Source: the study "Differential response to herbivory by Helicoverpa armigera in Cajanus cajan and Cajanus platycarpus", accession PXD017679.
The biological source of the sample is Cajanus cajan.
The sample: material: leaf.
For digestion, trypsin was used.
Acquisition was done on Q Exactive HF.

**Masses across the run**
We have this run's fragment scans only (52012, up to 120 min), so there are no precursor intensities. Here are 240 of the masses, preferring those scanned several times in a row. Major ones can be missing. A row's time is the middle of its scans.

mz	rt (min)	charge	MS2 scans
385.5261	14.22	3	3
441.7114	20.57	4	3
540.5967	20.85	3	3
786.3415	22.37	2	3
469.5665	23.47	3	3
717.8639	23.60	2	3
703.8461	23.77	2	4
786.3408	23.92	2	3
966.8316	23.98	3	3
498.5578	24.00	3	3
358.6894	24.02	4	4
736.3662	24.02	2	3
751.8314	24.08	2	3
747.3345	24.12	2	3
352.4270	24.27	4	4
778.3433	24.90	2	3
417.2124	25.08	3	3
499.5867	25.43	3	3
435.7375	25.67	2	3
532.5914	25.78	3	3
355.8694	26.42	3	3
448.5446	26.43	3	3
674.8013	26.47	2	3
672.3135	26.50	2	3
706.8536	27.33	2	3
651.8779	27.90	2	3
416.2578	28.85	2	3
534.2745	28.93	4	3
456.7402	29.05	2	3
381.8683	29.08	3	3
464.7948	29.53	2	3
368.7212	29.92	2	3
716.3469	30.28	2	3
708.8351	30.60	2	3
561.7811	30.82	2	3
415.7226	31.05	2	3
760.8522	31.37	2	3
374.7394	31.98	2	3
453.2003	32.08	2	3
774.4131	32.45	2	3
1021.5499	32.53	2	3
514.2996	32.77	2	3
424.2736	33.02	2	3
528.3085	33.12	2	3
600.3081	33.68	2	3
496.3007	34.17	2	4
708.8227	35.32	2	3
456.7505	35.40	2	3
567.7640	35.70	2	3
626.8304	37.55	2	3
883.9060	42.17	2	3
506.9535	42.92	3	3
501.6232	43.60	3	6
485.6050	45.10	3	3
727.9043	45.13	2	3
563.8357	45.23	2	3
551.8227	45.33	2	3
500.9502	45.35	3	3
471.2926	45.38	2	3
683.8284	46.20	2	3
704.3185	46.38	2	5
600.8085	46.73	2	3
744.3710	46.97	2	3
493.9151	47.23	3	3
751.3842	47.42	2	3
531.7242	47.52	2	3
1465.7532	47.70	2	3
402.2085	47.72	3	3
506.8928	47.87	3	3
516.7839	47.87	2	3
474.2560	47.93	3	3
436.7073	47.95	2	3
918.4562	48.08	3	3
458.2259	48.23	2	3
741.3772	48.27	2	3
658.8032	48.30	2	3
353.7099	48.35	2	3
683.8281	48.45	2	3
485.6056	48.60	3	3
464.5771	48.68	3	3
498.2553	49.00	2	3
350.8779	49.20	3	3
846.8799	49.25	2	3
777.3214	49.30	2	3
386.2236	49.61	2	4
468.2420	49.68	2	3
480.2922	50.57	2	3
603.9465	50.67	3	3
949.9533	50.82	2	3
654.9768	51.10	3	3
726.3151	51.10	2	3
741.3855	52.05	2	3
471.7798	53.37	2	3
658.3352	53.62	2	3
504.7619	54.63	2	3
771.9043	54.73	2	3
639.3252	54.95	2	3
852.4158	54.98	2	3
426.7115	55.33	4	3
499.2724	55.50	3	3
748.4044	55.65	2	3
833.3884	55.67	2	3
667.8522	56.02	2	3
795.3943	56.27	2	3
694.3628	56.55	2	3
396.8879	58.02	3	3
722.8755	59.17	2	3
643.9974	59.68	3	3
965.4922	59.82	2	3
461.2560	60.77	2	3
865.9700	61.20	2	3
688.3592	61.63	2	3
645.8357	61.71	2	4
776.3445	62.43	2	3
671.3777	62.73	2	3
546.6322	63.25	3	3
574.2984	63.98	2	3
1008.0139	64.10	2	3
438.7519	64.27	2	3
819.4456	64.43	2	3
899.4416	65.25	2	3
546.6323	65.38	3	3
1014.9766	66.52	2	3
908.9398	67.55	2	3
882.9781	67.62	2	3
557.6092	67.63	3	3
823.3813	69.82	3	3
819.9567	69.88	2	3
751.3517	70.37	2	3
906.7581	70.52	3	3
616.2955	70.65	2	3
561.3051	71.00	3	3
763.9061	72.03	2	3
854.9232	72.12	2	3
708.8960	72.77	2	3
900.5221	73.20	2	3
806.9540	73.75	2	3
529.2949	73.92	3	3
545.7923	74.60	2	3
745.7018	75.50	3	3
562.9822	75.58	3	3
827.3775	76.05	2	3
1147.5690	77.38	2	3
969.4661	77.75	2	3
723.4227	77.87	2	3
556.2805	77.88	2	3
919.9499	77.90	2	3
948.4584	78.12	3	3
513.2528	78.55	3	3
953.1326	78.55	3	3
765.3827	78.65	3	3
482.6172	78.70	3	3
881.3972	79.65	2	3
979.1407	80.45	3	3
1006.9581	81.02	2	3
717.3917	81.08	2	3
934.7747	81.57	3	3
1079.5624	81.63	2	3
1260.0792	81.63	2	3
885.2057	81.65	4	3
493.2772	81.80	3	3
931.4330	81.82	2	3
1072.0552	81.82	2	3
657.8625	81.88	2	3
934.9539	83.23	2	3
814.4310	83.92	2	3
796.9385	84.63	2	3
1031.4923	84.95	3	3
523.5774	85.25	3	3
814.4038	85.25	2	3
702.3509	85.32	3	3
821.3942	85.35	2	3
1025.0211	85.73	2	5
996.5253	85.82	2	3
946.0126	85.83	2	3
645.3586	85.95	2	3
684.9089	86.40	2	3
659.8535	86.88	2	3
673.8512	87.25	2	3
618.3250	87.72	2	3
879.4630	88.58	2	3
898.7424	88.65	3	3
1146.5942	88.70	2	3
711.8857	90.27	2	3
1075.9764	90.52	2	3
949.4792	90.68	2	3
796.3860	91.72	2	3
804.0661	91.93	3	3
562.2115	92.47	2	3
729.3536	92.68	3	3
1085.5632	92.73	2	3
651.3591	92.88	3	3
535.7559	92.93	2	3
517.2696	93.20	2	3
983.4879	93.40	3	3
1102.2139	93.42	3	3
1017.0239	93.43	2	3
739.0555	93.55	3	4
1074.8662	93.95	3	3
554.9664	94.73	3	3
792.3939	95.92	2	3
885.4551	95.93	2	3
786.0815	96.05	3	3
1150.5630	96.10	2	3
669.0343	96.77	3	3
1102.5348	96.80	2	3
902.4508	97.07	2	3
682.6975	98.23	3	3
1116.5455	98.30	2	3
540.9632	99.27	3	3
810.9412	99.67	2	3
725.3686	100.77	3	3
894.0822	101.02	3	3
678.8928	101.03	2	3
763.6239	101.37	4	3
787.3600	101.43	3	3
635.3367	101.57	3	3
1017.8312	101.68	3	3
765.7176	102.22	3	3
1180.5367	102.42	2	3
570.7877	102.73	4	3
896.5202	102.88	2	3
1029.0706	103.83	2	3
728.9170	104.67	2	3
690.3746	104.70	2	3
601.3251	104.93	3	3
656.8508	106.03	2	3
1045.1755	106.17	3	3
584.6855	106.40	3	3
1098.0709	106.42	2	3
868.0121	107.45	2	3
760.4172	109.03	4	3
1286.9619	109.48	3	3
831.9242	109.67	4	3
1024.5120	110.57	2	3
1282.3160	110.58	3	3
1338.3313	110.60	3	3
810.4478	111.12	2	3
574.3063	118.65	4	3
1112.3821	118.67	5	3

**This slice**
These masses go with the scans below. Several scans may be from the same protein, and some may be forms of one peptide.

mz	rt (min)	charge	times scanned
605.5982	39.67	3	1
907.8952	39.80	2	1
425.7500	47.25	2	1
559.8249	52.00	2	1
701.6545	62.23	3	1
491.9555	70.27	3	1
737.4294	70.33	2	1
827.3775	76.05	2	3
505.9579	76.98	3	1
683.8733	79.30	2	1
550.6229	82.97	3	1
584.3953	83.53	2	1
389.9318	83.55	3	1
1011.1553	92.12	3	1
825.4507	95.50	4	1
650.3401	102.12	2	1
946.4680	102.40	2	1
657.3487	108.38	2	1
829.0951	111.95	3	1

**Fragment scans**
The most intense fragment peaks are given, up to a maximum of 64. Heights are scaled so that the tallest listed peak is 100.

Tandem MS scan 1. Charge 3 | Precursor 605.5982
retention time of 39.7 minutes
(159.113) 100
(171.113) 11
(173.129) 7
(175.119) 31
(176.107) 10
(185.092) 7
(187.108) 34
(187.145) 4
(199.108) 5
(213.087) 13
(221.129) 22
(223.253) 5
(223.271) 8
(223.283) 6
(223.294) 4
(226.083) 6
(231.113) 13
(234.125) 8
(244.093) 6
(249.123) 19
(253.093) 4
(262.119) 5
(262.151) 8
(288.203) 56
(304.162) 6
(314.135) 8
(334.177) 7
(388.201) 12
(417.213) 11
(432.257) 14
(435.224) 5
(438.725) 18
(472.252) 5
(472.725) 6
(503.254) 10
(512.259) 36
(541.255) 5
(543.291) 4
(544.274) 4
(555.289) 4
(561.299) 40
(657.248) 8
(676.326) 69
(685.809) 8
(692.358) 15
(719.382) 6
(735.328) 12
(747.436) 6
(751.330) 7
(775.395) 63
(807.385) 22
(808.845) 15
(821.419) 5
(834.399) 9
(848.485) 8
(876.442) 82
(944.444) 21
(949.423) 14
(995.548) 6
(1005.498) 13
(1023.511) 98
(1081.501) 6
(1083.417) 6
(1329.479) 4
Proposed peptide: TPDMSAMHHDTTSDLR
Estimated confidence: very high
Lower-ranked matches: none
Fragment ions:
(159.113) 100 none
(171.113) 11 a(2)+
(173.129) 7 none
(175.119) 31 y(1)+
(176.107) 10 none
(185.092) 7 none
(187.108) 34 none
(187.145) 4 none
(199.108) 5 b(2)+
(213.087) 13 none
(221.129) 22 none
(223.253) 5 none
(223.271) 8 none
(223.283) 6 none
(223.294) 4 none
(226.083) 6 none
(231.113) 13 none
(234.125) 8 none
(244.093) 6 none
(249.123) 19 none
(253.093) 4 none
(262.119) 5 none
(262.151) 8 none
(288.203) 56 y(2)+
(304.162) 6 none
(314.135) 8 b(3)+
(334.177) 7 none
(388.201) 12 none
(417.213) 11 none
(432.257) 14 none
(435.224) 5 none
(438.725) 18 none
(472.252) 5 y(4)-H2O+
(472.725) 6 y(8)++
(503.254) 10 none
(512.259) 36 none
(541.255) 5 y(9)++
(543.291) 4 none
(544.274) 4 none
(555.289) 4 none
(561.299) 40 none
(657.248) 8 none
(676.326) 69 none
(685.809) 8 y(12)++
(692.358) 15 y(6)+
(719.382) 6 none
(735.328) 12 none
(747.436) 6 none
(751.330) 7 y(13)++
(775.395) 63 none
(807.385) 22 y(7)+
(808.845) 15 y(14)++
(821.419) 5 none
(834.399) 9 none
(848.485) 8 none
(876.442) 82 none
(944.444) 21 y(8)+
(949.423) 14 none
(995.548) 6 none
(1005.498) 13 none
(1023.511) 98 none
(1081.501) 6 y(9)+
(1083.417) 6 none
(1329.479) 4 none

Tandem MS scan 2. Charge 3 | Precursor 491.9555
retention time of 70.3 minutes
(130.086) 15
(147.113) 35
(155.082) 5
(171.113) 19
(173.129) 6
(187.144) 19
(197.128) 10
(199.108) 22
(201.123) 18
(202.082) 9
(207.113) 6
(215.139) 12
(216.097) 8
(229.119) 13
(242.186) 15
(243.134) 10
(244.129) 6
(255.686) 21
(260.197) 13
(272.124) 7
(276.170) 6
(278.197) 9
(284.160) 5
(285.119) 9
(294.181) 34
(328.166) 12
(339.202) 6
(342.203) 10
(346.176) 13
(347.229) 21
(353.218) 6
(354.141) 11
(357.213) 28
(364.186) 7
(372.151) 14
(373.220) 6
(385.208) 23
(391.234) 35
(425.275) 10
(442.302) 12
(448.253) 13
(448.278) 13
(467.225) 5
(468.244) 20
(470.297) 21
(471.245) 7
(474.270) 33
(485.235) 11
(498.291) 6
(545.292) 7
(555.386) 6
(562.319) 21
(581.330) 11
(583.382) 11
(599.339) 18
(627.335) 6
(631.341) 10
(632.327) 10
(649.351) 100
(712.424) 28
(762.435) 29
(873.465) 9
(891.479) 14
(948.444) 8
Proposed peptide: LKDILEISNTSLK
Estimated confidence: very high
Lower-ranked matches: none
Fragment ions:
(130.086) 15 y(1)-NH3+
(147.113) 35 y(1)+
(155.082) 5 none
(171.113) 19 none
(173.129) 6 internal IS-CO
(187.144) 19 none
(197.128) 10 none
(199.108) 22 none
(201.123) 18 internal IS
(202.082) 9 internal SN
(207.113) 6 none
(215.139) 12 internal LE-CO
(216.097) 8 internal NT
(229.119) 13 internal DI
(242.186) 15 b(2)+
(243.134) 10 internal LE
(244.129) 6 internal KD
(255.686) 21 none
(260.197) 13 y(2)+
(272.124) 7 none
(276.170) 6 none
(278.197) 9 none
(284.160) 5 none
(285.119) 9 none
(294.181) 34 none
(328.166) 12 none
(339.202) 6 b(3)-H2O+
(342.203) 10 internal DIL
(346.176) 13 none
(347.229) 21 y(3)+
(353.218) 6 none
(354.141) 11 none
(357.213) 28 b(3)+
(364.186) 7 none
(372.151) 14 none
(373.220) 6 y(10)+++
(385.208) 23 none
(391.234) 35 none
(425.275) 10 none
(442.302) 12 a(4)+
(448.253) 13 none
(448.278) 13 y(4)+
(467.225) 5 none
(468.244) 20 none
(470.297) 21 b(4)+
(471.245) 7 internal DILE
(474.270) 33 none
(485.235) 11 none
(498.291) 6 none
(545.292) 7 y(5)-NH3+
(555.386) 6 a(5)+
(562.319) 21 y(5)+
(581.330) 11 none
(583.382) 11 b(5)+
(599.339) 18 none
(627.335) 6 none
(631.341) 10 y(6)-H2O+
(632.327) 10 y(6)-NH3+
(649.351) 100 y(6)+
(712.424) 28 b(6)+
(762.435) 29 y(7)+
(873.465) 9 y(8)-H2O+
(891.479) 14 y(8)+
(948.444) 8 none

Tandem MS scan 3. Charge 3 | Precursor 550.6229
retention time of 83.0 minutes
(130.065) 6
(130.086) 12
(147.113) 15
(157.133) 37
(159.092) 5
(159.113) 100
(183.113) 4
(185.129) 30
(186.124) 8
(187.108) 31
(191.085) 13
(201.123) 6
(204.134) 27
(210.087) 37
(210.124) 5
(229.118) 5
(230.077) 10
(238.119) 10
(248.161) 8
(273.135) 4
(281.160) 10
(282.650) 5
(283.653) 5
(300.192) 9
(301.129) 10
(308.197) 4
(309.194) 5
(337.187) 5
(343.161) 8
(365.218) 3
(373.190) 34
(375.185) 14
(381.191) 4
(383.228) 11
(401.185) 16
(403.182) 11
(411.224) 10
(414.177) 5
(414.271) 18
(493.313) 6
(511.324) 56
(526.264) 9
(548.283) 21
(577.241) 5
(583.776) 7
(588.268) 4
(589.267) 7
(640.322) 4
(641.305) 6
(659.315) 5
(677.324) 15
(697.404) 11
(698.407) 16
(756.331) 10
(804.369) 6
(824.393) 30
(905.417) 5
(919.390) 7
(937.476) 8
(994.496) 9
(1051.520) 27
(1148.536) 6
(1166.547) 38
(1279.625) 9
Proposed peptide: SVIALDGGLFEHYTK
Estimated confidence: very high
Lower-ranked matches: none
Fragment ions:
(130.065) 6 none
(130.086) 12 y(1)-NH3+
(147.113) 15 y(1)+
(157.133) 37 internal IA-CO
(159.092) 5 none
(159.113) 100 a(2)+
(183.113) 4 none
(185.129) 30 internal IA
(186.124) 8 none
(187.108) 31 b(2)+
(191.085) 13 none
(201.123) 6 internal LD-CO
(204.134) 27 none
(210.087) 37 none
(210.124) 5 none
(229.118) 5 internal LD
(230.077) 10 internal DGG
(238.119) 10 none
(248.161) 8 y(2)+
(273.135) 4 internal HY-CO
(281.160) 10 none
(282.650) 5 none
(283.653) 5 none
(300.192) 9 b(3)+
(301.129) 10 internal HY
(308.197) 4 none
(309.194) 5 none
(337.187) 5 none
(343.161) 8 internal LDGG
(365.218) 3 none
(373.190) 34 none
(375.185) 14 none
(381.191) 4 none
(383.228) 11 none
(401.185) 16 none
(403.182) 11 none
(411.224) 10 y(3)+
(414.177) 5 internal FEH
(414.271) 18 none
(493.313) 6 none
(511.324) 56 none
(526.264) 9 y(9)++
(548.283) 21 y(4)+
(577.241) 5 internal FEHY
(583.776) 7 y(10)++
(588.268) 4 none
(589.267) 7 none
(640.322) 4 y(11)++
(641.305) 6 none
(659.315) 5 y(5)-H2O+
(677.324) 15 y(5)+
(697.404) 11 none
(698.407) 16 none
(756.331) 10 none
(804.369) 6 none
(824.393) 30 y(6)+
(905.417) 5 none
(919.390) 7 none
(937.476) 8 y(7)+
(994.496) 9 y(8)+
(1051.520) 27 y(9)+
(1148.536) 6 y(10)-H2O+
(1166.547) 38 y(10)+
(1279.625) 9 y(11)+

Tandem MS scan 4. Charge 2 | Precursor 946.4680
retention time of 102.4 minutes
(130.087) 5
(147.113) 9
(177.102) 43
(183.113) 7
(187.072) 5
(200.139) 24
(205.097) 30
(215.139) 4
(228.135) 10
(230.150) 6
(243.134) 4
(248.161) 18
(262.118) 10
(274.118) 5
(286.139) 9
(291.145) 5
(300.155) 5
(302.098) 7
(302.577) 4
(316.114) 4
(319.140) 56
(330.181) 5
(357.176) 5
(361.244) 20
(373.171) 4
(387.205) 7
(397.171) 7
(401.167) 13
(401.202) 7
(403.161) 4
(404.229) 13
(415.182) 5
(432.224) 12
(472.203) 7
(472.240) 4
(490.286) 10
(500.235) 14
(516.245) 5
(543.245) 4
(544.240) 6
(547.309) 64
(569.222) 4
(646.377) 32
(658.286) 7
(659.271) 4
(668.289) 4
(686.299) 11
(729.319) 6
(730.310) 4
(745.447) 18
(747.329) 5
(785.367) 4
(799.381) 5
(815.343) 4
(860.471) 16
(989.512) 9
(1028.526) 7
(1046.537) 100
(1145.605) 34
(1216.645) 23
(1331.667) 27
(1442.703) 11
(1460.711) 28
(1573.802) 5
Proposed peptide: GFNIEDAVGEDVVGELTK
Estimated confidence: very high
Lower-ranked matches: none
Fragment ions:
(130.087) 5 y(1)-NH3+
(147.113) 9 y(1)+
(177.102) 43 a(2)+
(183.113) 7 none
(187.072) 5 internal DA
(200.139) 24 internal NI-CO
(205.097) 30 b(2)+
(215.139) 4 internal LT
(228.135) 10 internal NI
(230.150) 6 y(2)-H2O+
(243.134) 4 internal IE
(248.161) 18 y(2)+
(262.118) 10 internal FN
(274.118) 5 none
(286.139) 9 internal DAV
(291.145) 5 a(3)+
(300.155) 5 internal GEL
(302.098) 7 internal GED
(302.577) 4 none
(316.114) 4 internal EDA
(319.140) 56 b(3)+
(330.181) 5 none
(357.176) 5 internal NIE
(361.244) 20 y(3)+
(373.171) 4 none
(387.205) 7 none
(397.171) 7 none
(401.167) 13 internal VGED
(401.202) 7 internal GELT
(403.161) 4 none
(404.229) 13 a(4)+
(415.182) 5 internal EDAV
(432.224) 12 b(4)+
(472.203) 7 internal NIED
(472.240) 4 none
(490.286) 10 y(4)+
(500.235) 14 none
(516.245) 5 none
(543.245) 4 none
(544.240) 6 b(5)-NH3+
(547.309) 64 y(5)+
(569.222) 4 none
(646.377) 32 y(6)+
(658.286) 7 b(6)-H2O+
(659.271) 4 b(6)-NH3+
(668.289) 4 none
(686.299) 11 none
(729.319) 6 b(7)-H2O+
(730.310) 4 b(7)-NH3+
(745.447) 18 y(7)+
(747.329) 5 b(7)+
(785.367) 4 none
(799.381) 5 none
(815.343) 4 none
(860.471) 16 y(8)+
(989.512) 9 y(9)+
(1028.526) 7 y(10)-H2O+
(1046.537) 100 y(10)+
(1145.605) 34 y(11)+
(1216.645) 23 y(12)+
(1331.667) 27 y(13)+
(1442.703) 11 y(14)-H2O+
(1460.711) 28 y(14)+
(1573.802) 5 y(15)+

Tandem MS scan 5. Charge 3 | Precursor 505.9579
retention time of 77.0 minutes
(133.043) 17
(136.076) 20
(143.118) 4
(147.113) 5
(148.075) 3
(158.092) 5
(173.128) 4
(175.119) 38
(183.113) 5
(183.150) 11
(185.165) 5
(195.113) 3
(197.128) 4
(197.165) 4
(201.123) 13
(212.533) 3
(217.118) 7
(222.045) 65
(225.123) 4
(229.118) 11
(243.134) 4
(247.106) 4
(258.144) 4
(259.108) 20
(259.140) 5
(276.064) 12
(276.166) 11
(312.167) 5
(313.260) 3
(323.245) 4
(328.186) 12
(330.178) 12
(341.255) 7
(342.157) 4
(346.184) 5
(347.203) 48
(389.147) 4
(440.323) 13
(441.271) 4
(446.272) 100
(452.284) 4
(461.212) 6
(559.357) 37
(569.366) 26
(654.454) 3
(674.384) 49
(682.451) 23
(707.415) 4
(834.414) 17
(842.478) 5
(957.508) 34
Proposed peptide: KIVVELC(cam)DIVATR
Estimated confidence: very high
Lower-ranked matches: none
Fragment ions:
(133.043) 17 immonium C(cam)
(136.076) 20 none
(143.118) 4 none
(147.113) 5 none
(148.075) 3 none
(158.092) 5 y(1)-NH3+
(173.128) 4 none
(175.119) 38 y(1)+
(183.113) 5 none
(183.150) 11 none
(185.165) 5 none
(195.113) 3 none
(197.128) 4 none
(197.165) 4 none
(201.123) 13 internal VE-CO
(212.533) 3 none
(217.118) 7 none
(222.045) 65 none
(225.123) 4 internal EL-H2O
(229.118) 11 internal VE
(243.134) 4 internal EL
(247.106) 4 none
(258.144) 4 none
(259.108) 20 none
(259.140) 5 y(2)-NH3+
(276.064) 12 internal C(cam)D
(276.166) 11 y(2)+
(312.167) 5 none
(313.260) 3 a(3)+
(323.245) 4 b(3)-H2O+
(328.186) 12 internal VVE
(330.178) 12 y(3)-NH3+
(341.255) 7 b(3)+
(342.157) 4 none
(346.184) 5 none
(347.203) 48 y(3)+
(389.147) 4 internal LC(cam)D
(440.323) 13 b(4)+
(441.271) 4 internal IVVE
(446.272) 100 y(4)+
(452.284) 4 none
(461.212) 6 none
(559.357) 37 y(5)+
(569.366) 26 b(5)+
(654.454) 3 a(6)+
(674.384) 49 y(6)+
(682.451) 23 b(6)+
(707.415) 4 none
(834.414) 17 y(7)+
(842.478) 5 b(7)+
(957.508) 34 b(8)+

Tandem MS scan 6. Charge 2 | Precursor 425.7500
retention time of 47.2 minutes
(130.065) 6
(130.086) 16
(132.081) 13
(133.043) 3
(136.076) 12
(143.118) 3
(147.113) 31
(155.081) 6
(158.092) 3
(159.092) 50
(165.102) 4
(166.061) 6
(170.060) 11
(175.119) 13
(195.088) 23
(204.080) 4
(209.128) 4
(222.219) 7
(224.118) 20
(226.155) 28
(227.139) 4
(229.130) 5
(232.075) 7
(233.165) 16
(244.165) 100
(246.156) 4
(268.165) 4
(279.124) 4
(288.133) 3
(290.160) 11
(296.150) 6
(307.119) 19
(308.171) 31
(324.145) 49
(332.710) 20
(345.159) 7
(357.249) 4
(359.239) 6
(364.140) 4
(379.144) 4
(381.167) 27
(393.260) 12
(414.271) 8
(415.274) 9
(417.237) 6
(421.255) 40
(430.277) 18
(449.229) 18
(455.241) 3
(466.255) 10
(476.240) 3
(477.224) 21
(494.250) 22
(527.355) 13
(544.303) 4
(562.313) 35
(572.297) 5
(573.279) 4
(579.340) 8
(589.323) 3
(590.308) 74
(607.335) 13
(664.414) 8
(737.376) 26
Proposed peptide: WHGLIPK
Estimated confidence: very high
Lower-ranked matches: none
Fragment ions:
(130.065) 6 none
(130.086) 16 y(1)-NH3+
(132.081) 13 none
(133.043) 3 none
(136.076) 12 none
(143.118) 3 none
(147.113) 31 y(1)+
(155.081) 6 none
(158.092) 3 none
(159.092) 50 immonium W
(165.102) 4 none
(166.061) 6 none
(170.060) 11 none
(175.119) 13 none
(195.088) 23 none
(204.080) 4 none
(209.128) 4 none
(222.219) 7 none
(224.118) 20 none
(226.155) 28 y(2)-H2O+
(227.139) 4 y(2)-NH3+
(229.130) 5 none
(232.075) 7 none
(233.165) 16 none
(244.165) 100 y(2)+
(246.156) 4 none
(268.165) 4 none
(279.124) 4 none
(288.133) 3 none
(290.160) 11 none
(296.150) 6 a(2)+
(307.119) 19 none
(308.171) 31 internal HGL
(324.145) 49 b(2)+
(332.710) 20 y(6)++
(345.159) 7 none
(357.249) 4 y(3)+
(359.239) 6 none
(364.140) 4 none
(379.144) 4 none
(381.167) 27 b(3)+
(393.260) 12 none
(414.271) 8 none
(415.274) 9 none
(417.237) 6 p-NH3++
(421.255) 40 internal HGLI
(430.277) 18 none
(449.229) 18 none
(455.241) 3 none
(466.255) 10 a(4)+
(476.240) 3 b(4)-H2O+
(477.224) 21 none
(494.250) 22 b(4)+
(527.355) 13 y(5)+
(544.303) 4 none
(562.313) 35 none
(572.297) 5 none
(573.279) 4 none
(579.340) 8 a(5)+
(589.323) 3 b(5)-H2O+
(590.308) 74 none
(607.335) 13 b(5)+
(664.414) 8 y(6)+
(737.376) 26 none

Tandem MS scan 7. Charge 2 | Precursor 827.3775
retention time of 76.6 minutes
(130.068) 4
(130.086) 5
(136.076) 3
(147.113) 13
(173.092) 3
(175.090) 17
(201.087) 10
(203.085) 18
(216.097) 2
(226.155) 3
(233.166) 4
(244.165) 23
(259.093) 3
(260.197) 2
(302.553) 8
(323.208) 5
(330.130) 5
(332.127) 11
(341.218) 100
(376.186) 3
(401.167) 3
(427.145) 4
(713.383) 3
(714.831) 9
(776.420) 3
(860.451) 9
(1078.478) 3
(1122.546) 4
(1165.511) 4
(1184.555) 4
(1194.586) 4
Proposed peptide: MAEEADFFGDTVPPK
Estimated confidence: very high
Lower-ranked matches: none
Fragment ions:
(130.068) 4 none
(130.086) 5 y(1)-NH3+
(136.076) 3 none
(147.113) 13 y(1)+
(173.092) 3 internal AE-CO
(175.090) 17 a(2)+
(201.087) 10 internal AE
(203.085) 18 b(2)+
(216.097) 2 none
(226.155) 3 y(2)-H2O+
(233.166) 4 none
(244.165) 23 y(2)+
(259.093) 3 internal EE
(260.197) 2 none
(302.553) 8 none
(323.208) 5 y(3)-H2O+
(330.130) 5 internal AEE
(332.127) 11 b(3)+
(341.218) 100 y(3)+
(376.186) 3 none
(401.167) 3 internal AEEA
(427.145) 4 none
(713.383) 3 y(7)+
(714.831) 9 none
(776.420) 3 none
(860.451) 9 y(8)+
(1078.478) 3 none
(1122.546) 4 y(10)+
(1165.511) 4 none
(1184.555) 4 none
(1194.586) 4 none

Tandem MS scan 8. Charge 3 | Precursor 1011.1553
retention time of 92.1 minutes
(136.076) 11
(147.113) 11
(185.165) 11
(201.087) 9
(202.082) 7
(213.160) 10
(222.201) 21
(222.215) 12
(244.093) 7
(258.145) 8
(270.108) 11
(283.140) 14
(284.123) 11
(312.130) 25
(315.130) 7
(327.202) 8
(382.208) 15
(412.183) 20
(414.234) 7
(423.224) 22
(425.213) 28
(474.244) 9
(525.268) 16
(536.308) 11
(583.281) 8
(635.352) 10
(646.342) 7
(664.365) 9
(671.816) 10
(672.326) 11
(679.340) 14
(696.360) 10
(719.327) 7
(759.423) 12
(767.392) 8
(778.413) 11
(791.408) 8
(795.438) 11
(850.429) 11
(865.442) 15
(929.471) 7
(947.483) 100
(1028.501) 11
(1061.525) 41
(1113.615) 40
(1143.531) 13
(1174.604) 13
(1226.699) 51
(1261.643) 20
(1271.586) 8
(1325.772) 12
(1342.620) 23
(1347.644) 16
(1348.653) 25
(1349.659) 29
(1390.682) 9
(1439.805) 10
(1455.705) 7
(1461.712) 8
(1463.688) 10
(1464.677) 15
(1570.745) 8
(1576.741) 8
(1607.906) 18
Proposed peptide: SSHLPLTEYDQALDAESLNPGEQIFEK
Estimated confidence: very high
Lower-ranked matches: none
Fragment ions:
(136.076) 11 immonium Y
(147.113) 11 y(1)+
(185.165) 11 none
(201.087) 9 internal AE
(202.082) 7 none
(213.160) 10 none
(222.201) 21 none
(222.215) 12 none
(244.093) 7 internal DQ
(258.145) 8 y(2)-H2O+
(270.108) 11 none
(283.140) 14 none
(284.123) 11 internal PGE
(312.130) 25 b(3)+
(315.130) 7 internal DQA
(327.202) 8 none
(382.208) 15 internal LNPG
(412.183) 20 internal PGEQ
(414.234) 7 none
(423.224) 22 y(3)+
(425.213) 28 b(4)+
(474.244) 9 y(8)++
(525.268) 16 internal PGEQI
(536.308) 11 y(4)+
(583.281) 8 none
(635.352) 10 b(6)+
(646.342) 7 none
(664.365) 9 y(5)+
(671.816) 10 b(12)++
(672.326) 11 none
(679.340) 14 none
(696.360) 10 none
(719.327) 7 internal PLTEYD
(759.423) 12 none
(767.392) 8 none
(778.413) 11 none
(791.408) 8 none
(795.438) 11 none
(850.429) 11 y(7)+
(865.442) 15 b(8)+
(929.471) 7 y(8)-H2O+
(947.483) 100 y(8)+
(1028.501) 11 b(9)+
(1061.525) 41 y(9)+
(1113.615) 40 none
(1143.531) 13 b(10)+
(1174.604) 13 y(10)+
(1226.699) 51 none
(1261.643) 20 y(11)+
(1271.586) 8 b(11)+
(1325.772) 12 none
(1342.620) 23 b(12)+
(1347.644) 16 none
(1348.653) 25 none
(1349.659) 29 none
(1390.682) 9 y(12)+
(1439.805) 10 none
(1455.705) 7 b(13)+
(1461.712) 8 y(13)+
(1463.688) 10 none
(1464.677) 15 none
(1570.745) 8 b(14)+
(1576.741) 8 y(14)+
(1607.906) 18 none

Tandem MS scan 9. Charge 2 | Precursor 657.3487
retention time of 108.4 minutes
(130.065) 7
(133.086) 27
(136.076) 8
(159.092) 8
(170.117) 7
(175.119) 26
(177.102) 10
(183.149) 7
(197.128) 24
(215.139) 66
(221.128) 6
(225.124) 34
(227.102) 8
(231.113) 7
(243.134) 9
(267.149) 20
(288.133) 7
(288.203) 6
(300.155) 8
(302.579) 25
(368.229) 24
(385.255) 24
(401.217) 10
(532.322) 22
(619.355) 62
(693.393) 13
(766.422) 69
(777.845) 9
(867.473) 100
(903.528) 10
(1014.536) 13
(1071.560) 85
Proposed peptide: ELGFTFSFPVR(me)
Estimated confidence: low
Lower-ranked matches: none
Fragment ions:
(130.065) 7 none
(133.086) 27 none
(136.076) 8 none
(159.092) 8 none
(170.117) 7 none
(175.119) 26 none
(177.102) 10 none
(183.149) 7 none
(197.128) 24 internal PV
(215.139) 66 a(2)+
(221.128) 6 none
(225.124) 34 b(2)-H2O+
(227.102) 8 none
(231.113) 7 none
(243.134) 9 b(2)+
(267.149) 20 none
(288.133) 7 none
(288.203) 6 y(2)+
(300.155) 8 b(3)+
(302.579) 25 none
(368.229) 24 y(3)-NH3+
(385.255) 24 y(3)+
(401.217) 10 none
(532.322) 22 y(4)+
(619.355) 62 y(5)+
(693.393) 13 none
(766.422) 69 y(6)+
(777.845) 9 none
(867.473) 100 y(7)+
(903.528) 10 none
(1014.536) 13 y(8)+
(1071.560) 85 y(9)+

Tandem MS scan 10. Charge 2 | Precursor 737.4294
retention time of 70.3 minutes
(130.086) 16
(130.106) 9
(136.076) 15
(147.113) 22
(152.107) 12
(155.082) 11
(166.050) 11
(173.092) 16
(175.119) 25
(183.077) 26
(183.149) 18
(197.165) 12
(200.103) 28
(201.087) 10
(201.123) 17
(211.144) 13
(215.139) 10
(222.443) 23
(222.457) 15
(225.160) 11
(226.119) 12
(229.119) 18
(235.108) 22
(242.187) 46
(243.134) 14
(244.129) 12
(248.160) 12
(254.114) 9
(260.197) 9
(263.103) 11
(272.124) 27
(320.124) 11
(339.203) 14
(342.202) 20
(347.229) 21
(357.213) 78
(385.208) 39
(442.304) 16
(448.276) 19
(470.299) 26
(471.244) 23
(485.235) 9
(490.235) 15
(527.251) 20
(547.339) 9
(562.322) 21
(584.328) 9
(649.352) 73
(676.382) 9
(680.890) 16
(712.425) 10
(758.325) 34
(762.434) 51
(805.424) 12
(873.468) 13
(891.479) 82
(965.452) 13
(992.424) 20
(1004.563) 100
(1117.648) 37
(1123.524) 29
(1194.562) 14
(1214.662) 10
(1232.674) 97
Same neutral mass as scan 2, in a different charge state and at about the same time. Shared peaks include that scan's y(1)+, y(2)+, y(3)+, y(4)+, y(5)+, y(6)+, y(7)+ and y(8)+.
Proposed peptide: LKDILEISNTSLK
Estimated confidence: very high
Lower-ranked matches: none
Fragment ions:
(130.086) 16 y(1)-NH3+
(130.106) 9 none
(136.076) 15 none
(147.113) 22 y(1)+
(152.107) 12 none
(155.082) 11 none
(166.050) 11 none
(173.092) 16 none
(175.119) 25 none
(183.077) 26 none
(183.149) 18 none
(197.165) 12 none
(200.103) 28 none
(201.087) 10 none
(201.123) 17 internal IS
(211.144) 13 none
(215.139) 10 internal LE-CO
(222.443) 23 none
(222.457) 15 none
(225.160) 11 b(2)-NH3+
(226.119) 12 none
(229.119) 18 internal DI
(235.108) 22 none
(242.187) 46 b(2)+
(243.134) 14 internal LE
(244.129) 12 internal KD
(248.160) 12 none
(254.114) 9 none
(260.197) 9 y(2)+
(263.103) 11 none
(272.124) 27 none
(320.124) 11 none
(339.203) 14 b(3)-H2O+
(342.202) 20 internal DIL
(347.229) 21 y(3)+
(357.213) 78 b(3)+
(385.208) 39 none
(442.304) 16 a(4)+
(448.276) 19 y(4)+
(470.299) 26 b(4)+
(471.244) 23 internal DILE
(485.235) 9 none
(490.235) 15 none
(527.251) 20 none
(547.339) 9 none
(562.322) 21 y(5)+
(584.328) 9 none
(649.352) 73 y(6)+
(676.382) 9 none
(680.890) 16 y(12)++
(712.425) 10 b(6)+
(758.325) 34 none
(762.434) 51 y(7)+
(805.424) 12 none
(873.468) 13 y(8)-H2O+
(891.479) 82 y(8)+
(965.452) 13 none
(992.424) 20 none
(1004.563) 100 y(9)+
(1117.648) 37 y(10)+
(1123.524) 29 none
(1194.562) 14 none
(1214.662) 10 b(11)+
(1232.674) 97 y(11)+

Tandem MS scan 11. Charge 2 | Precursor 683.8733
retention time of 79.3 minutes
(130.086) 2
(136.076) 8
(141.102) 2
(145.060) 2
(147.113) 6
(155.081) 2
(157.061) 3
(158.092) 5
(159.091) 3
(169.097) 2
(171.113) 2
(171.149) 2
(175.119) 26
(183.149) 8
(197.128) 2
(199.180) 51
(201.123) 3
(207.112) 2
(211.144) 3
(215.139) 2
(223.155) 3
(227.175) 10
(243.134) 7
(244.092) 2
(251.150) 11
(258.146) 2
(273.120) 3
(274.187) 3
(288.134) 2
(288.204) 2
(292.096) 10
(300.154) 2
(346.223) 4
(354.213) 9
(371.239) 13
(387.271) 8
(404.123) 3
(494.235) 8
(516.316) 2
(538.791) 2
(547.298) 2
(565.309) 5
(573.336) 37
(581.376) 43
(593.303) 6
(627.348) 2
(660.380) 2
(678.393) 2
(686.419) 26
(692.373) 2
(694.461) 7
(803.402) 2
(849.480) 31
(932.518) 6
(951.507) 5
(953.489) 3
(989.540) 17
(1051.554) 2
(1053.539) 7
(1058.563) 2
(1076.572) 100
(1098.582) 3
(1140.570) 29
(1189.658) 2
Proposed peptide: LISGM(ox)YLGEIVR
Estimated confidence: very high
Lower-ranked matches: none
Fragment ions:
(130.086) 2 none
(136.076) 8 immonium Y
(141.102) 2 none
(145.060) 2 internal SG
(147.113) 6 none
(155.081) 2 none
(157.061) 3 none
(158.092) 5 y(1)-NH3+
(159.091) 3 none
(169.097) 2 none
(171.113) 2 internal LG
(171.149) 2 none
(175.119) 26 y(1)+
(183.149) 8 none
(197.128) 2 none
(199.180) 51 a(2)+
(201.123) 3 internal IS
(207.112) 2 none
(211.144) 3 none
(215.139) 2 internal EI-CO
(223.155) 3 none
(227.175) 10 b(2)+
(243.134) 7 internal EI
(244.092) 2 none
(251.150) 11 none
(258.146) 2 internal ISG
(273.120) 3 none
(274.187) 3 y(2)+
(288.134) 2 none
(288.204) 2 none
(292.096) 10 internal SGM(ox)
(300.154) 2 internal LGE
(346.223) 4 none
(354.213) 9 none
(371.239) 13 none
(387.271) 8 y(3)+
(404.123) 3 none
(494.235) 8 none
(516.316) 2 y(4)+
(538.791) 2 none
(547.298) 2 none
(565.309) 5 none
(573.336) 37 y(5)+
(581.376) 43 none
(593.303) 6 none
(627.348) 2 none
(660.380) 2 none
(678.393) 2 none
(686.419) 26 y(6)+
(692.373) 2 none
(694.461) 7 none
(803.402) 2 none
(849.480) 31 y(7)+
(932.518) 6 y(8)-CH4SO+
(951.507) 5 none
(953.489) 3 none
(989.540) 17 y(9)-CH4SO+
(1051.554) 2 none
(1053.539) 7 y(9)+
(1058.563) 2 none
(1076.572) 100 y(10)-CH4SO+
(1098.582) 3 none
(1140.570) 29 y(10)+
(1189.658) 2 y(11)-CH4SO+

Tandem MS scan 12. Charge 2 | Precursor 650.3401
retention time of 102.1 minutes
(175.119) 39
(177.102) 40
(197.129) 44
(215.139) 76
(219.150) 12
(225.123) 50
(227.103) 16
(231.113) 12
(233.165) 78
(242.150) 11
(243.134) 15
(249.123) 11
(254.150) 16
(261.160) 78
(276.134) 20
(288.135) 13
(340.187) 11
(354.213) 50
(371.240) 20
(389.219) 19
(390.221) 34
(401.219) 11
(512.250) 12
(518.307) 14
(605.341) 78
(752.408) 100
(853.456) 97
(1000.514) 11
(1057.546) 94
Proposed peptide: ELGFTFSFPVR
Estimated confidence: very high
Lower-ranked matches: none
Fragment ions:
(175.119) 39 y(1)+
(177.102) 40 none
(197.129) 44 internal PV
(215.139) 76 a(2)+
(219.150) 12 none
(225.123) 50 b(2)-H2O+
(227.103) 16 none
(231.113) 12 internal FT-H2O
(233.165) 78 none
(242.150) 11 none
(243.134) 15 b(2)+
(249.123) 11 internal FT
(254.150) 16 none
(261.160) 78 none
(276.134) 20 none
(288.135) 13 none
(340.187) 11 none
(354.213) 50 y(3)-NH3+
(371.240) 20 y(3)+
(389.219) 19 none
(390.221) 34 none
(401.219) 11 none
(512.250) 12 none
(518.307) 14 y(4)+
(605.341) 78 y(5)+
(752.408) 100 y(6)+
(853.456) 97 y(7)+
(1000.514) 11 none
(1057.546) 94 y(9)+

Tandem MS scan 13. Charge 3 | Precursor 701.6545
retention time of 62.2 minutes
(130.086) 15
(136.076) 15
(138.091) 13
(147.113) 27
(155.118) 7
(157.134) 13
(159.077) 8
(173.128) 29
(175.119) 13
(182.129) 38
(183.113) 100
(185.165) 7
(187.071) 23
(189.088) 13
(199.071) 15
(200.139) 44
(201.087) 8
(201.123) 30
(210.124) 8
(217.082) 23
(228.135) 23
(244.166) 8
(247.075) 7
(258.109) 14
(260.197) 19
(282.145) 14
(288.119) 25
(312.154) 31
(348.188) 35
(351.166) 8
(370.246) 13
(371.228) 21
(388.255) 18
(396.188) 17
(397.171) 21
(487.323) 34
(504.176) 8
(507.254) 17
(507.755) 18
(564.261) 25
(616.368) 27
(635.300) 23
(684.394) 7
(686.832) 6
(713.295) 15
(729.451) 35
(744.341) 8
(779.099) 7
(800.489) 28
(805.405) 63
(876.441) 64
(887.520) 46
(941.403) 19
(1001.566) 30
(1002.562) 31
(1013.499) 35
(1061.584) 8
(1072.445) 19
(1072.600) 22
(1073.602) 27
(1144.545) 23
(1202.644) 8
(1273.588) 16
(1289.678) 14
Proposed peptide: QVADAMDVEMHAGLASEGGSK
Estimated confidence: very high
Lower-ranked matches: none
Fragment ions:
(130.086) 15 y(1)-NH3+
(136.076) 15 none
(138.091) 13 none
(147.113) 27 y(1)+
(155.118) 7 none
(157.134) 13 none
(159.077) 8 none
(173.128) 29 none
(175.119) 13 none
(182.129) 38 none
(183.113) 100 none
(185.165) 7 none
(187.071) 23 none
(189.088) 13 none
(199.071) 15 none
(200.139) 44 a(2)+
(201.087) 8 none
(201.123) 30 none
(210.124) 8 b(2)-H2O+
(217.082) 23 none
(228.135) 23 b(2)+
(244.166) 8 none
(247.075) 7 none
(258.109) 14 internal ADA
(260.197) 19 none
(282.145) 14 b(3)-NH3+
(288.119) 25 internal ASE
(312.154) 31 none
(348.188) 35 y(4)+
(351.166) 8 none
(370.246) 13 none
(371.228) 21 none
(388.255) 18 none
(396.188) 17 b(4)-H2O+
(397.171) 21 b(4)-NH3+
(487.323) 34 none
(504.176) 8 none
(507.254) 17 y(11)++
(507.755) 18 y(11)++ isotope
(564.261) 25 y(6)+
(616.368) 27 none
(635.300) 23 y(7)+
(684.394) 7 none
(686.832) 6 y(14)++
(713.295) 15 b(7)-H2O+
(729.451) 35 none
(744.341) 8 y(15)++
(779.099) 7 none
(800.489) 28 none
(805.405) 63 y(9)+
(876.441) 64 y(10)+
(887.520) 46 none
(941.403) 19 b(9)-H2O+
(1001.566) 30 none
(1002.562) 31 none
(1013.499) 35 y(11)+
(1061.584) 8 none
(1072.445) 19 b(10)-H2O+
(1072.600) 22 none
(1073.602) 27 none
(1144.545) 23 y(12)+
(1202.644) 8 none
(1273.588) 16 y(13)+
(1289.678) 14 none

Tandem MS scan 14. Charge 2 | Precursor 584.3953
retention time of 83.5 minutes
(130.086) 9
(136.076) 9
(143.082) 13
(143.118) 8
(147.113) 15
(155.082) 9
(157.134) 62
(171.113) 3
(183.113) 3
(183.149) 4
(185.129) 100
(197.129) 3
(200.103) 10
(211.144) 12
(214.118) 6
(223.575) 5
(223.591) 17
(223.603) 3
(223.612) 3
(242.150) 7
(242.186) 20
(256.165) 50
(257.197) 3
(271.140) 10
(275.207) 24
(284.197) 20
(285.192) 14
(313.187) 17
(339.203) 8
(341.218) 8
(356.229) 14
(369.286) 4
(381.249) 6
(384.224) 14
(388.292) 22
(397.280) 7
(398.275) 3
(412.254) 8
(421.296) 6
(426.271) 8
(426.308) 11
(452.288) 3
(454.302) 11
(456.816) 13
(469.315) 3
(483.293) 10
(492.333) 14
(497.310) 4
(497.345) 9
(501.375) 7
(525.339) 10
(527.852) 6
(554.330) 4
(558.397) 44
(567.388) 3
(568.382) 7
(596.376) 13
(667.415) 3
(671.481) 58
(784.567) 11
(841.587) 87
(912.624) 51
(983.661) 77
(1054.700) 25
Proposed peptide: LAAAGILGILKK
Estimated confidence: very high
Lower-ranked matches: none
Fragment ions:
(130.086) 9 y(1)-NH3+
(136.076) 9 none
(143.082) 13 internal AA
(143.118) 8 internal GI-CO
(147.113) 15 y(1)+
(155.082) 9 none
(157.134) 62 a(2)+
(171.113) 3 internal GI
(183.113) 3 none
(183.149) 4 none
(185.129) 100 b(2)+
(197.129) 3 none
(200.103) 10 internal AAG
(211.144) 12 none
(214.118) 6 internal AAA
(223.575) 5 none
(223.591) 17 none
(223.603) 3 none
(223.612) 3 none
(242.150) 7 internal AGI
(242.186) 20 internal LK
(256.165) 50 b(3)+
(257.197) 3 y(2)-H2O+
(271.140) 10 internal AAAG
(275.207) 24 y(2)+
(284.197) 20 internal GIL
(285.192) 14 none
(313.187) 17 internal AAGI
(339.203) 8 none
(341.218) 8 internal GILG
(356.229) 14 a(5)+
(369.286) 4 none
(381.249) 6 none
(384.224) 14 b(5)+
(388.292) 22 y(3)+
(397.280) 7 internal ILGI
(398.275) 3 none
(412.254) 8 none
(421.296) 6 y(8)++
(426.271) 8 none
(426.308) 11 none
(452.288) 3 none
(454.302) 11 none
(456.816) 13 y(9)++
(469.315) 3 a(6)+
(483.293) 10 none
(492.333) 14 y(10)++
(497.310) 4 b(6)+
(497.345) 9 none
(501.375) 7 y(4)+
(525.339) 10 none
(527.852) 6 y(11)++
(554.330) 4 none
(558.397) 44 y(5)+
(567.388) 3 none
(568.382) 7 none
(596.376) 13 none
(667.415) 3 b(8)+
(671.481) 58 y(6)+
(784.567) 11 y(7)+
(841.587) 87 y(8)+
(912.624) 51 y(9)+
(983.661) 77 y(10)+
(1054.700) 25 y(11)+

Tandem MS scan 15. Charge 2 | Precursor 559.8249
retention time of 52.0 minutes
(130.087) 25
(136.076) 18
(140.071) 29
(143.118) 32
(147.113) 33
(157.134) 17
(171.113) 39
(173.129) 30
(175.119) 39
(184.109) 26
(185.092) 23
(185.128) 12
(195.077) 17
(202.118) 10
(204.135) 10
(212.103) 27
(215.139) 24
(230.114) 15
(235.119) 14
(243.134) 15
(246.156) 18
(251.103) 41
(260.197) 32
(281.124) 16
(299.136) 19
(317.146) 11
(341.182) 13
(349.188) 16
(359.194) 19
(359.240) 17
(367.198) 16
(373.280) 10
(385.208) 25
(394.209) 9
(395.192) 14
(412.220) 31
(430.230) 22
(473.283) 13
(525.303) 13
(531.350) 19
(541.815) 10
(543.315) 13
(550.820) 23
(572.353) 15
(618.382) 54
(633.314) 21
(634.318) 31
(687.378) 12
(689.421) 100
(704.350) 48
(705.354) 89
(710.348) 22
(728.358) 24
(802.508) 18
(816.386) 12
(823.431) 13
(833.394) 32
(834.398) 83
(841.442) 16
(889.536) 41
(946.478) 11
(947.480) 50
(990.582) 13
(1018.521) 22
Proposed peptide: QTSIASGTLIK
Estimated confidence: very high
Lower-ranked matches: none
Fragment ions:
(130.087) 25 y(1)-NH3+
(136.076) 18 none
(140.071) 29 none
(143.118) 32 none
(147.113) 33 y(1)+
(157.134) 17 none
(171.113) 39 none
(173.129) 30 none
(175.119) 39 none
(184.109) 26 none
(185.092) 23 none
(185.128) 12 none
(195.077) 17 none
(202.118) 10 a(2)+
(204.135) 10 none
(212.103) 27 b(2)-H2O+
(215.139) 24 none
(230.114) 15 b(2)+
(235.119) 14 none
(243.134) 15 none
(246.156) 18 none
(251.103) 41 none
(260.197) 32 y(2)+
(281.124) 16 none
(299.136) 19 b(3)-H2O+
(317.146) 11 b(3)+
(341.182) 13 none
(349.188) 16 none
(359.194) 19 internal SIAS
(359.240) 17 none
(367.198) 16 none
(373.280) 10 y(3)+
(385.208) 25 none
(394.209) 9 none
(395.192) 14 none
(412.220) 31 b(4)-H2O+
(430.230) 22 b(4)+
(473.283) 13 none
(525.303) 13 none
(531.350) 19 y(5)+
(541.815) 10 none
(543.315) 13 none
(550.820) 23 p-H2O++
(572.353) 15 none
(618.382) 54 y(6)+
(633.314) 21 none
(634.318) 31 none
(687.378) 12 none
(689.421) 100 y(7)+
(704.350) 48 none
(705.354) 89 none
(710.348) 22 none
(728.358) 24 b(8)-H2O+
(802.508) 18 y(8)+
(816.386) 12 none
(823.431) 13 none
(833.394) 32 none
(834.398) 83 none
(841.442) 16 b(9)-H2O+
(889.536) 41 y(9)+
(946.478) 11 none
(947.480) 50 none
(990.582) 13 y(10)+
(1018.521) 22 none
Likely interfering peptide: VALEAC(cam)VQAR, charge 2, m/z 558.79; its peaks: b(2)+ 171.113, y(1)+ 175.119, y(2)+ 246.156, y(4)+ 473.283, y(5)+ 633.314, y(6)+ 704.350, y(7)+ 833.394, y(8)+ 946.478

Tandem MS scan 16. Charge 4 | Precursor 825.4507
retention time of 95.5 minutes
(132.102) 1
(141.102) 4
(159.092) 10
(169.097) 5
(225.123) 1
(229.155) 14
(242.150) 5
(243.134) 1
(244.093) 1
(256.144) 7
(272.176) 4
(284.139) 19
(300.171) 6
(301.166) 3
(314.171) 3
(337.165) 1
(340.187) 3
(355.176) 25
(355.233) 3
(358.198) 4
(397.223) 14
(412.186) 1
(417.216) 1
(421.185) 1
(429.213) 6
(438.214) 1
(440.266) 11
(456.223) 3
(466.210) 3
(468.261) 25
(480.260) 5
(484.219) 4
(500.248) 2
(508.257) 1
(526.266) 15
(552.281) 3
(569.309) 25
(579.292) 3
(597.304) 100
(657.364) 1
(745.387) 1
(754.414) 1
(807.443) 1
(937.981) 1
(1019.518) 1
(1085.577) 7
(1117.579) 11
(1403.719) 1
Proposed peptide: unknown

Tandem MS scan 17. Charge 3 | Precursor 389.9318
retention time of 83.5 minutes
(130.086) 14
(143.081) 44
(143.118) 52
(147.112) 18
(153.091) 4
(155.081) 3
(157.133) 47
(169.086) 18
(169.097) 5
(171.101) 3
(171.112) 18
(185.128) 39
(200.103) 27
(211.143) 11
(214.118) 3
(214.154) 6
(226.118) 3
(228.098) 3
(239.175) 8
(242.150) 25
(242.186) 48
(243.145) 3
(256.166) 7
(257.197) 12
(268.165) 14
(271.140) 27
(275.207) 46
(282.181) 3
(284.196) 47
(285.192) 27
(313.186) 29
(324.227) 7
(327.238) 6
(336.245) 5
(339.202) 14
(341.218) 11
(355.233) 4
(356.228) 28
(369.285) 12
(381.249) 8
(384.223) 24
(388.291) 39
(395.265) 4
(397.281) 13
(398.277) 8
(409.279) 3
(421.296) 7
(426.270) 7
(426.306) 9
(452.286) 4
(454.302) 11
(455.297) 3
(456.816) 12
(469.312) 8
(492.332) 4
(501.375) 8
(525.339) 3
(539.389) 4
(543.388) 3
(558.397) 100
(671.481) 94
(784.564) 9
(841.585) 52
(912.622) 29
Same neutral mass as scan 14, at another charge and at about the same time. The peaks in common include scan 14's y(5)+, y(6)+, y(7)+, y(8)+, y(8)++, y(9)+, y(9)++ and y(10)++.
Proposed peptide: LAAAGILGILKK
Estimated confidence: very high
Lower-ranked matches: none
Fragment ions:
(130.086) 14 y(1)-NH3+
(143.081) 44 internal AA
(143.118) 52 internal GI-CO
(147.112) 18 y(1)+
(153.091) 4 none
(155.081) 3 none
(157.133) 47 a(2)+
(169.086) 18 none
(169.097) 5 none
(171.101) 3 none
(171.112) 18 internal GI
(185.128) 39 b(2)+
(200.103) 27 internal AAG
(211.143) 11 none
(214.118) 3 internal AAA
(214.154) 6 none
(226.118) 3 none
(228.098) 3 none
(239.175) 8 none
(242.150) 25 internal AGI
(242.186) 48 internal LK
(243.145) 3 none
(256.166) 7 b(3)+
(257.197) 12 y(2)-H2O+
(268.165) 14 none
(271.140) 27 internal AAAG
(275.207) 46 y(2)+
(282.181) 3 none
(284.196) 47 internal GIL
(285.192) 27 none
(313.186) 29 internal AAGI
(324.227) 7 none
(327.238) 6 none
(336.245) 5 y(6)++
(339.202) 14 none
(341.218) 11 internal GILG
(355.233) 4 internal AGIL
(356.228) 28 a(5)+
(369.285) 12 none
(381.249) 8 none
(384.223) 24 b(5)+
(388.291) 39 y(3)+
(395.265) 4 none
(397.281) 13 internal ILGI
(398.277) 8 none
(409.279) 3 none
(421.296) 7 y(8)++
(426.270) 7 none
(426.306) 9 none
(452.286) 4 none
(454.302) 11 none
(455.297) 3 none
(456.816) 12 y(9)++
(469.312) 8 none
(492.332) 4 y(10)++
(501.375) 8 y(4)+
(525.339) 3 none
(539.389) 4 none
(543.388) 3 none
(558.397) 100 y(5)+
(671.481) 94 y(6)+
(784.564) 9 y(7)+
(841.585) 52 y(8)+
(912.622) 29 y(9)+

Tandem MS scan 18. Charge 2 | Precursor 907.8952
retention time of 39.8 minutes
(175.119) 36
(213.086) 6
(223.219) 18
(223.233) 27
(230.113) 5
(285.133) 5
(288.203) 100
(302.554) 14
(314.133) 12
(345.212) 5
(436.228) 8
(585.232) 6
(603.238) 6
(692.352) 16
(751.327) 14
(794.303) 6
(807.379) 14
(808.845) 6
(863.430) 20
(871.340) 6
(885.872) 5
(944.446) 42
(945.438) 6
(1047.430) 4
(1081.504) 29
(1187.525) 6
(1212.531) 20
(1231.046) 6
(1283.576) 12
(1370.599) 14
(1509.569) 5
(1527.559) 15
Same neutral mass as scan 1, in a different charge state and at about the same time. Shared peaks include that scan's y(1)+, y(2)+, y(6)+, y(7)+, y(8)+, y(9)+, y(13)++ and y(14)++.
Proposed peptide: TPDMSAMHHDTTSDLR
Estimated confidence: very high
Lower-ranked matches: none
Fragment ions:
(175.119) 36 y(1)+
(213.086) 6 internal PD
(223.219) 18 none
(223.233) 27 none
(230.113) 5 none
(285.133) 5 none
(288.203) 100 y(2)+
(302.554) 14 none
(314.133) 12 b(3)+
(345.212) 5 none
(436.228) 8 none
(585.232) 6 b(6)-H2O+
(603.238) 6 b(6)+
(692.352) 16 y(6)+
(751.327) 14 y(13)++
(794.303) 6 none
(807.379) 14 y(7)+
(808.845) 6 y(14)++
(863.430) 20 none
(871.340) 6 b(8)+
(885.872) 5 none
(944.446) 42 y(8)+
(945.438) 6 none
(1047.430) 4 none
(1081.504) 29 y(9)+
(1187.525) 6 none
(1212.531) 20 y(10)+
(1231.046) 6 none
(1283.576) 12 y(11)+
(1370.599) 14 y(12)+
(1509.569) 5 b(14)-H2O+
(1527.559) 15 b(14)+

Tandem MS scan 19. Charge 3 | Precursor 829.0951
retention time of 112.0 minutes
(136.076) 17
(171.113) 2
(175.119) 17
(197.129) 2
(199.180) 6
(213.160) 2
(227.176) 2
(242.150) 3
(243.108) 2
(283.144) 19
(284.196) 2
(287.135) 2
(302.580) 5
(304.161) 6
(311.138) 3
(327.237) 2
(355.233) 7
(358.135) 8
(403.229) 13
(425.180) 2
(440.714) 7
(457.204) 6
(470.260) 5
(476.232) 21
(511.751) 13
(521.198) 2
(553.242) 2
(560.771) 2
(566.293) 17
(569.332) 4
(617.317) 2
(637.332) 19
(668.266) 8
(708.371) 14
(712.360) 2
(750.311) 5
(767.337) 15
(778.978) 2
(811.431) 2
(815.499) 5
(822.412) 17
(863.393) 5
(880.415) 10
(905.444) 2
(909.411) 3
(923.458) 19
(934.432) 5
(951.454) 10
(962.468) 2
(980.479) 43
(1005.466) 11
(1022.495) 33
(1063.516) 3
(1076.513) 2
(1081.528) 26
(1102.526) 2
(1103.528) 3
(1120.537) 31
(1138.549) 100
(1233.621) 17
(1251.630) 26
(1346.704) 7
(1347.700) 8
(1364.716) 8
Proposed peptide: FYNQDVIAAVILGTGTNAAYVER
Estimated confidence: very high
Lower-ranked matches: none
Fragment ions:
(136.076) 17 immonium Y
(171.113) 2 internal AV
(175.119) 17 y(1)+
(197.129) 2 none
(199.180) 6 internal IL-CO
(213.160) 2 internal VI
(227.176) 2 internal IL
(242.150) 3 internal AAV
(243.108) 2 internal NQ
(283.144) 19 a(2)+
(284.196) 2 internal VIA
(287.135) 2 y(2)-NH3+
(302.580) 5 none
(304.161) 6 y(2)+
(311.138) 3 b(2)+
(327.237) 2 none
(355.233) 7 internal VIAA
(358.135) 8 internal NQD
(403.229) 13 y(3)+
(425.180) 2 b(3)+
(440.714) 7 none
(457.204) 6 internal NQDV
(470.260) 5 none
(476.232) 21 none
(511.751) 13 none
(521.198) 2 internal YNQD
(553.242) 2 b(4)+
(560.771) 2 y(11)-H2O++
(566.293) 17 y(4)+
(569.332) 4 none
(617.317) 2 y(12)-H2O++
(637.332) 19 y(5)+
(668.266) 8 b(5)+
(708.371) 14 y(6)+
(712.360) 2 none
(750.311) 5 b(6)-NH3+
(767.337) 15 b(6)+
(778.978) 2 none
(811.431) 2 none
(815.499) 5 none
(822.412) 17 y(7)+
(863.393) 5 b(7)-NH3+
(880.415) 10 b(7)+
(905.444) 2 y(8)-H2O+
(909.411) 3 none
(923.458) 19 y(8)+
(934.432) 5 b(8)-NH3+
(951.454) 10 b(8)+
(962.468) 2 y(9)-H2O+
(980.479) 43 y(9)+
(1005.466) 11 b(9)-NH3+
(1022.495) 33 b(9)+
(1063.516) 3 y(10)-H2O+
(1076.513) 2 none
(1081.528) 26 y(10)+
(1102.526) 2 none
(1103.528) 3 none
(1120.537) 31 y(11)-H2O+
(1138.549) 100 y(11)+
(1233.621) 17 y(12)-H2O+
(1251.630) 26 y(12)+
(1346.704) 7 y(13)-H2O+
(1347.700) 8 y(13)-NH3+
(1364.716) 8 y(13)+

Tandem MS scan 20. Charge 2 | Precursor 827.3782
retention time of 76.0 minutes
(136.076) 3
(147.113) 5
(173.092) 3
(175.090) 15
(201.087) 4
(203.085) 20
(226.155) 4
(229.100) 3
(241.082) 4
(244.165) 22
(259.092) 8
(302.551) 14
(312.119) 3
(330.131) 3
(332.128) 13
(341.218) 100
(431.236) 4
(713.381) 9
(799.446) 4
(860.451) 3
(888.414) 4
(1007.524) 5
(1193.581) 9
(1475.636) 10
The same precursor as scan 7. The peaks in common include that scan's b(2)+, b(3)+, y(1)+, y(2)+, y(3)+, y(7)+ and y(8)+.
Proposed peptide: MAEEADFFGDTVPPK
Estimated confidence: very high
Lower-ranked matches: none
Fragment ions:
(136.076) 3 none
(147.113) 5 y(1)+
(173.092) 3 internal AE-CO
(175.090) 15 a(2)+
(201.087) 4 internal AE
(203.085) 20 b(2)+
(226.155) 4 y(2)-H2O+
(229.100) 3 none
(241.082) 4 internal EE-H2O
(244.165) 22 y(2)+
(259.092) 8 internal EE
(302.551) 14 none
(312.119) 3 internal AEE-H2O
(330.131) 3 internal AEE
(332.128) 13 b(3)+
(341.218) 100 y(3)+
(431.236) 4 none
(713.381) 9 y(7)+
(799.446) 4 none
(860.451) 3 y(8)+
(888.414) 4 none
(1007.524) 5 y(9)+
(1193.581) 9 y(11)+
(1475.636) 10 none

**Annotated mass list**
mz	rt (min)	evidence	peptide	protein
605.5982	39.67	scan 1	TPDMSAMHHDTTSDLR	Phosphotransferase (A0A151TKA3)
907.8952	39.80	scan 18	TPDMSAMHHDTTSDLR	Phosphotransferase (A0A151TKA3)
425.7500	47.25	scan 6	WHGLIPK	Phosphotransferase (A0A151TKA3)
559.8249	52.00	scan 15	QTSIASGTLIK	Phosphotransferase (A0A151TKA3)
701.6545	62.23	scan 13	QVADAMDVEMHAGLASEGGSK	Phosphotransferase (A0A151TKA3)
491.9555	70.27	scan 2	LKDILEISNTSLK	Phosphotransferase (A0A151TKA3)
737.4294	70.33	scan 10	LKDILEISNTSLK	Phosphotransferase (A0A151TKA3)
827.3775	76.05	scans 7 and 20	MAEEADFFGDTVPPK	Phosphotransferase (A0A151TKA3)
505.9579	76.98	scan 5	KIVVELC(cam)DIVATR	Phosphotransferase (A0A151TKA3)
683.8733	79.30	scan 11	LISGM(ox)YLGEIVR	Phosphotransferase (A0A151TKA3)
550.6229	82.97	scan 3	SVIALDGGLFEHYTK	Phosphotransferase (A0A151TKA3)
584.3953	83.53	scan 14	LAAAGILGILKK	Phosphotransferase (A0A151TKA3)
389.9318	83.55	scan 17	LAAAGILGILKK	Phosphotransferase (A0A151TKA3)
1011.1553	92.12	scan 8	SSHLPLTEYDQALDAESLNPGEQIFEK	Phosphotransferase (A0A151TKA3)
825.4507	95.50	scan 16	unknown	-
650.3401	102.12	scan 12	ELGFTFSFPVR	Phosphotransferase (A0A151TKA3)
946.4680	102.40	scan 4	GFNIEDAVGEDVVGELTK	Phosphotransferase (A0A151TKA3)
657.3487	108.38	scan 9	ELGFTFSFPVR(me) (only a guess)	Phosphotransferase (A0A151TKA3), if the peptide is right
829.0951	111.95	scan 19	FYNQDVIAAVILGTGTNAAYVER	Phosphotransferase (A0A151TKA3)

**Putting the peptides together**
- Scans 1, 2, 3, 4, 5, 6, 7, 8, 10, 11, 12, 13, 14, 15, 17, 18, 19 and 20: 14 peptides of Phosphotransferase (KK1_023826, A0A151TKA3). These scans cover residues 57-77, 171-192, 196-213, 240-262, 269-275, 290-328, 334-348, 357-372, 378-390, 393-405, 409-420 and 434-448 of its 498 residues. Scan 9 may belong here too.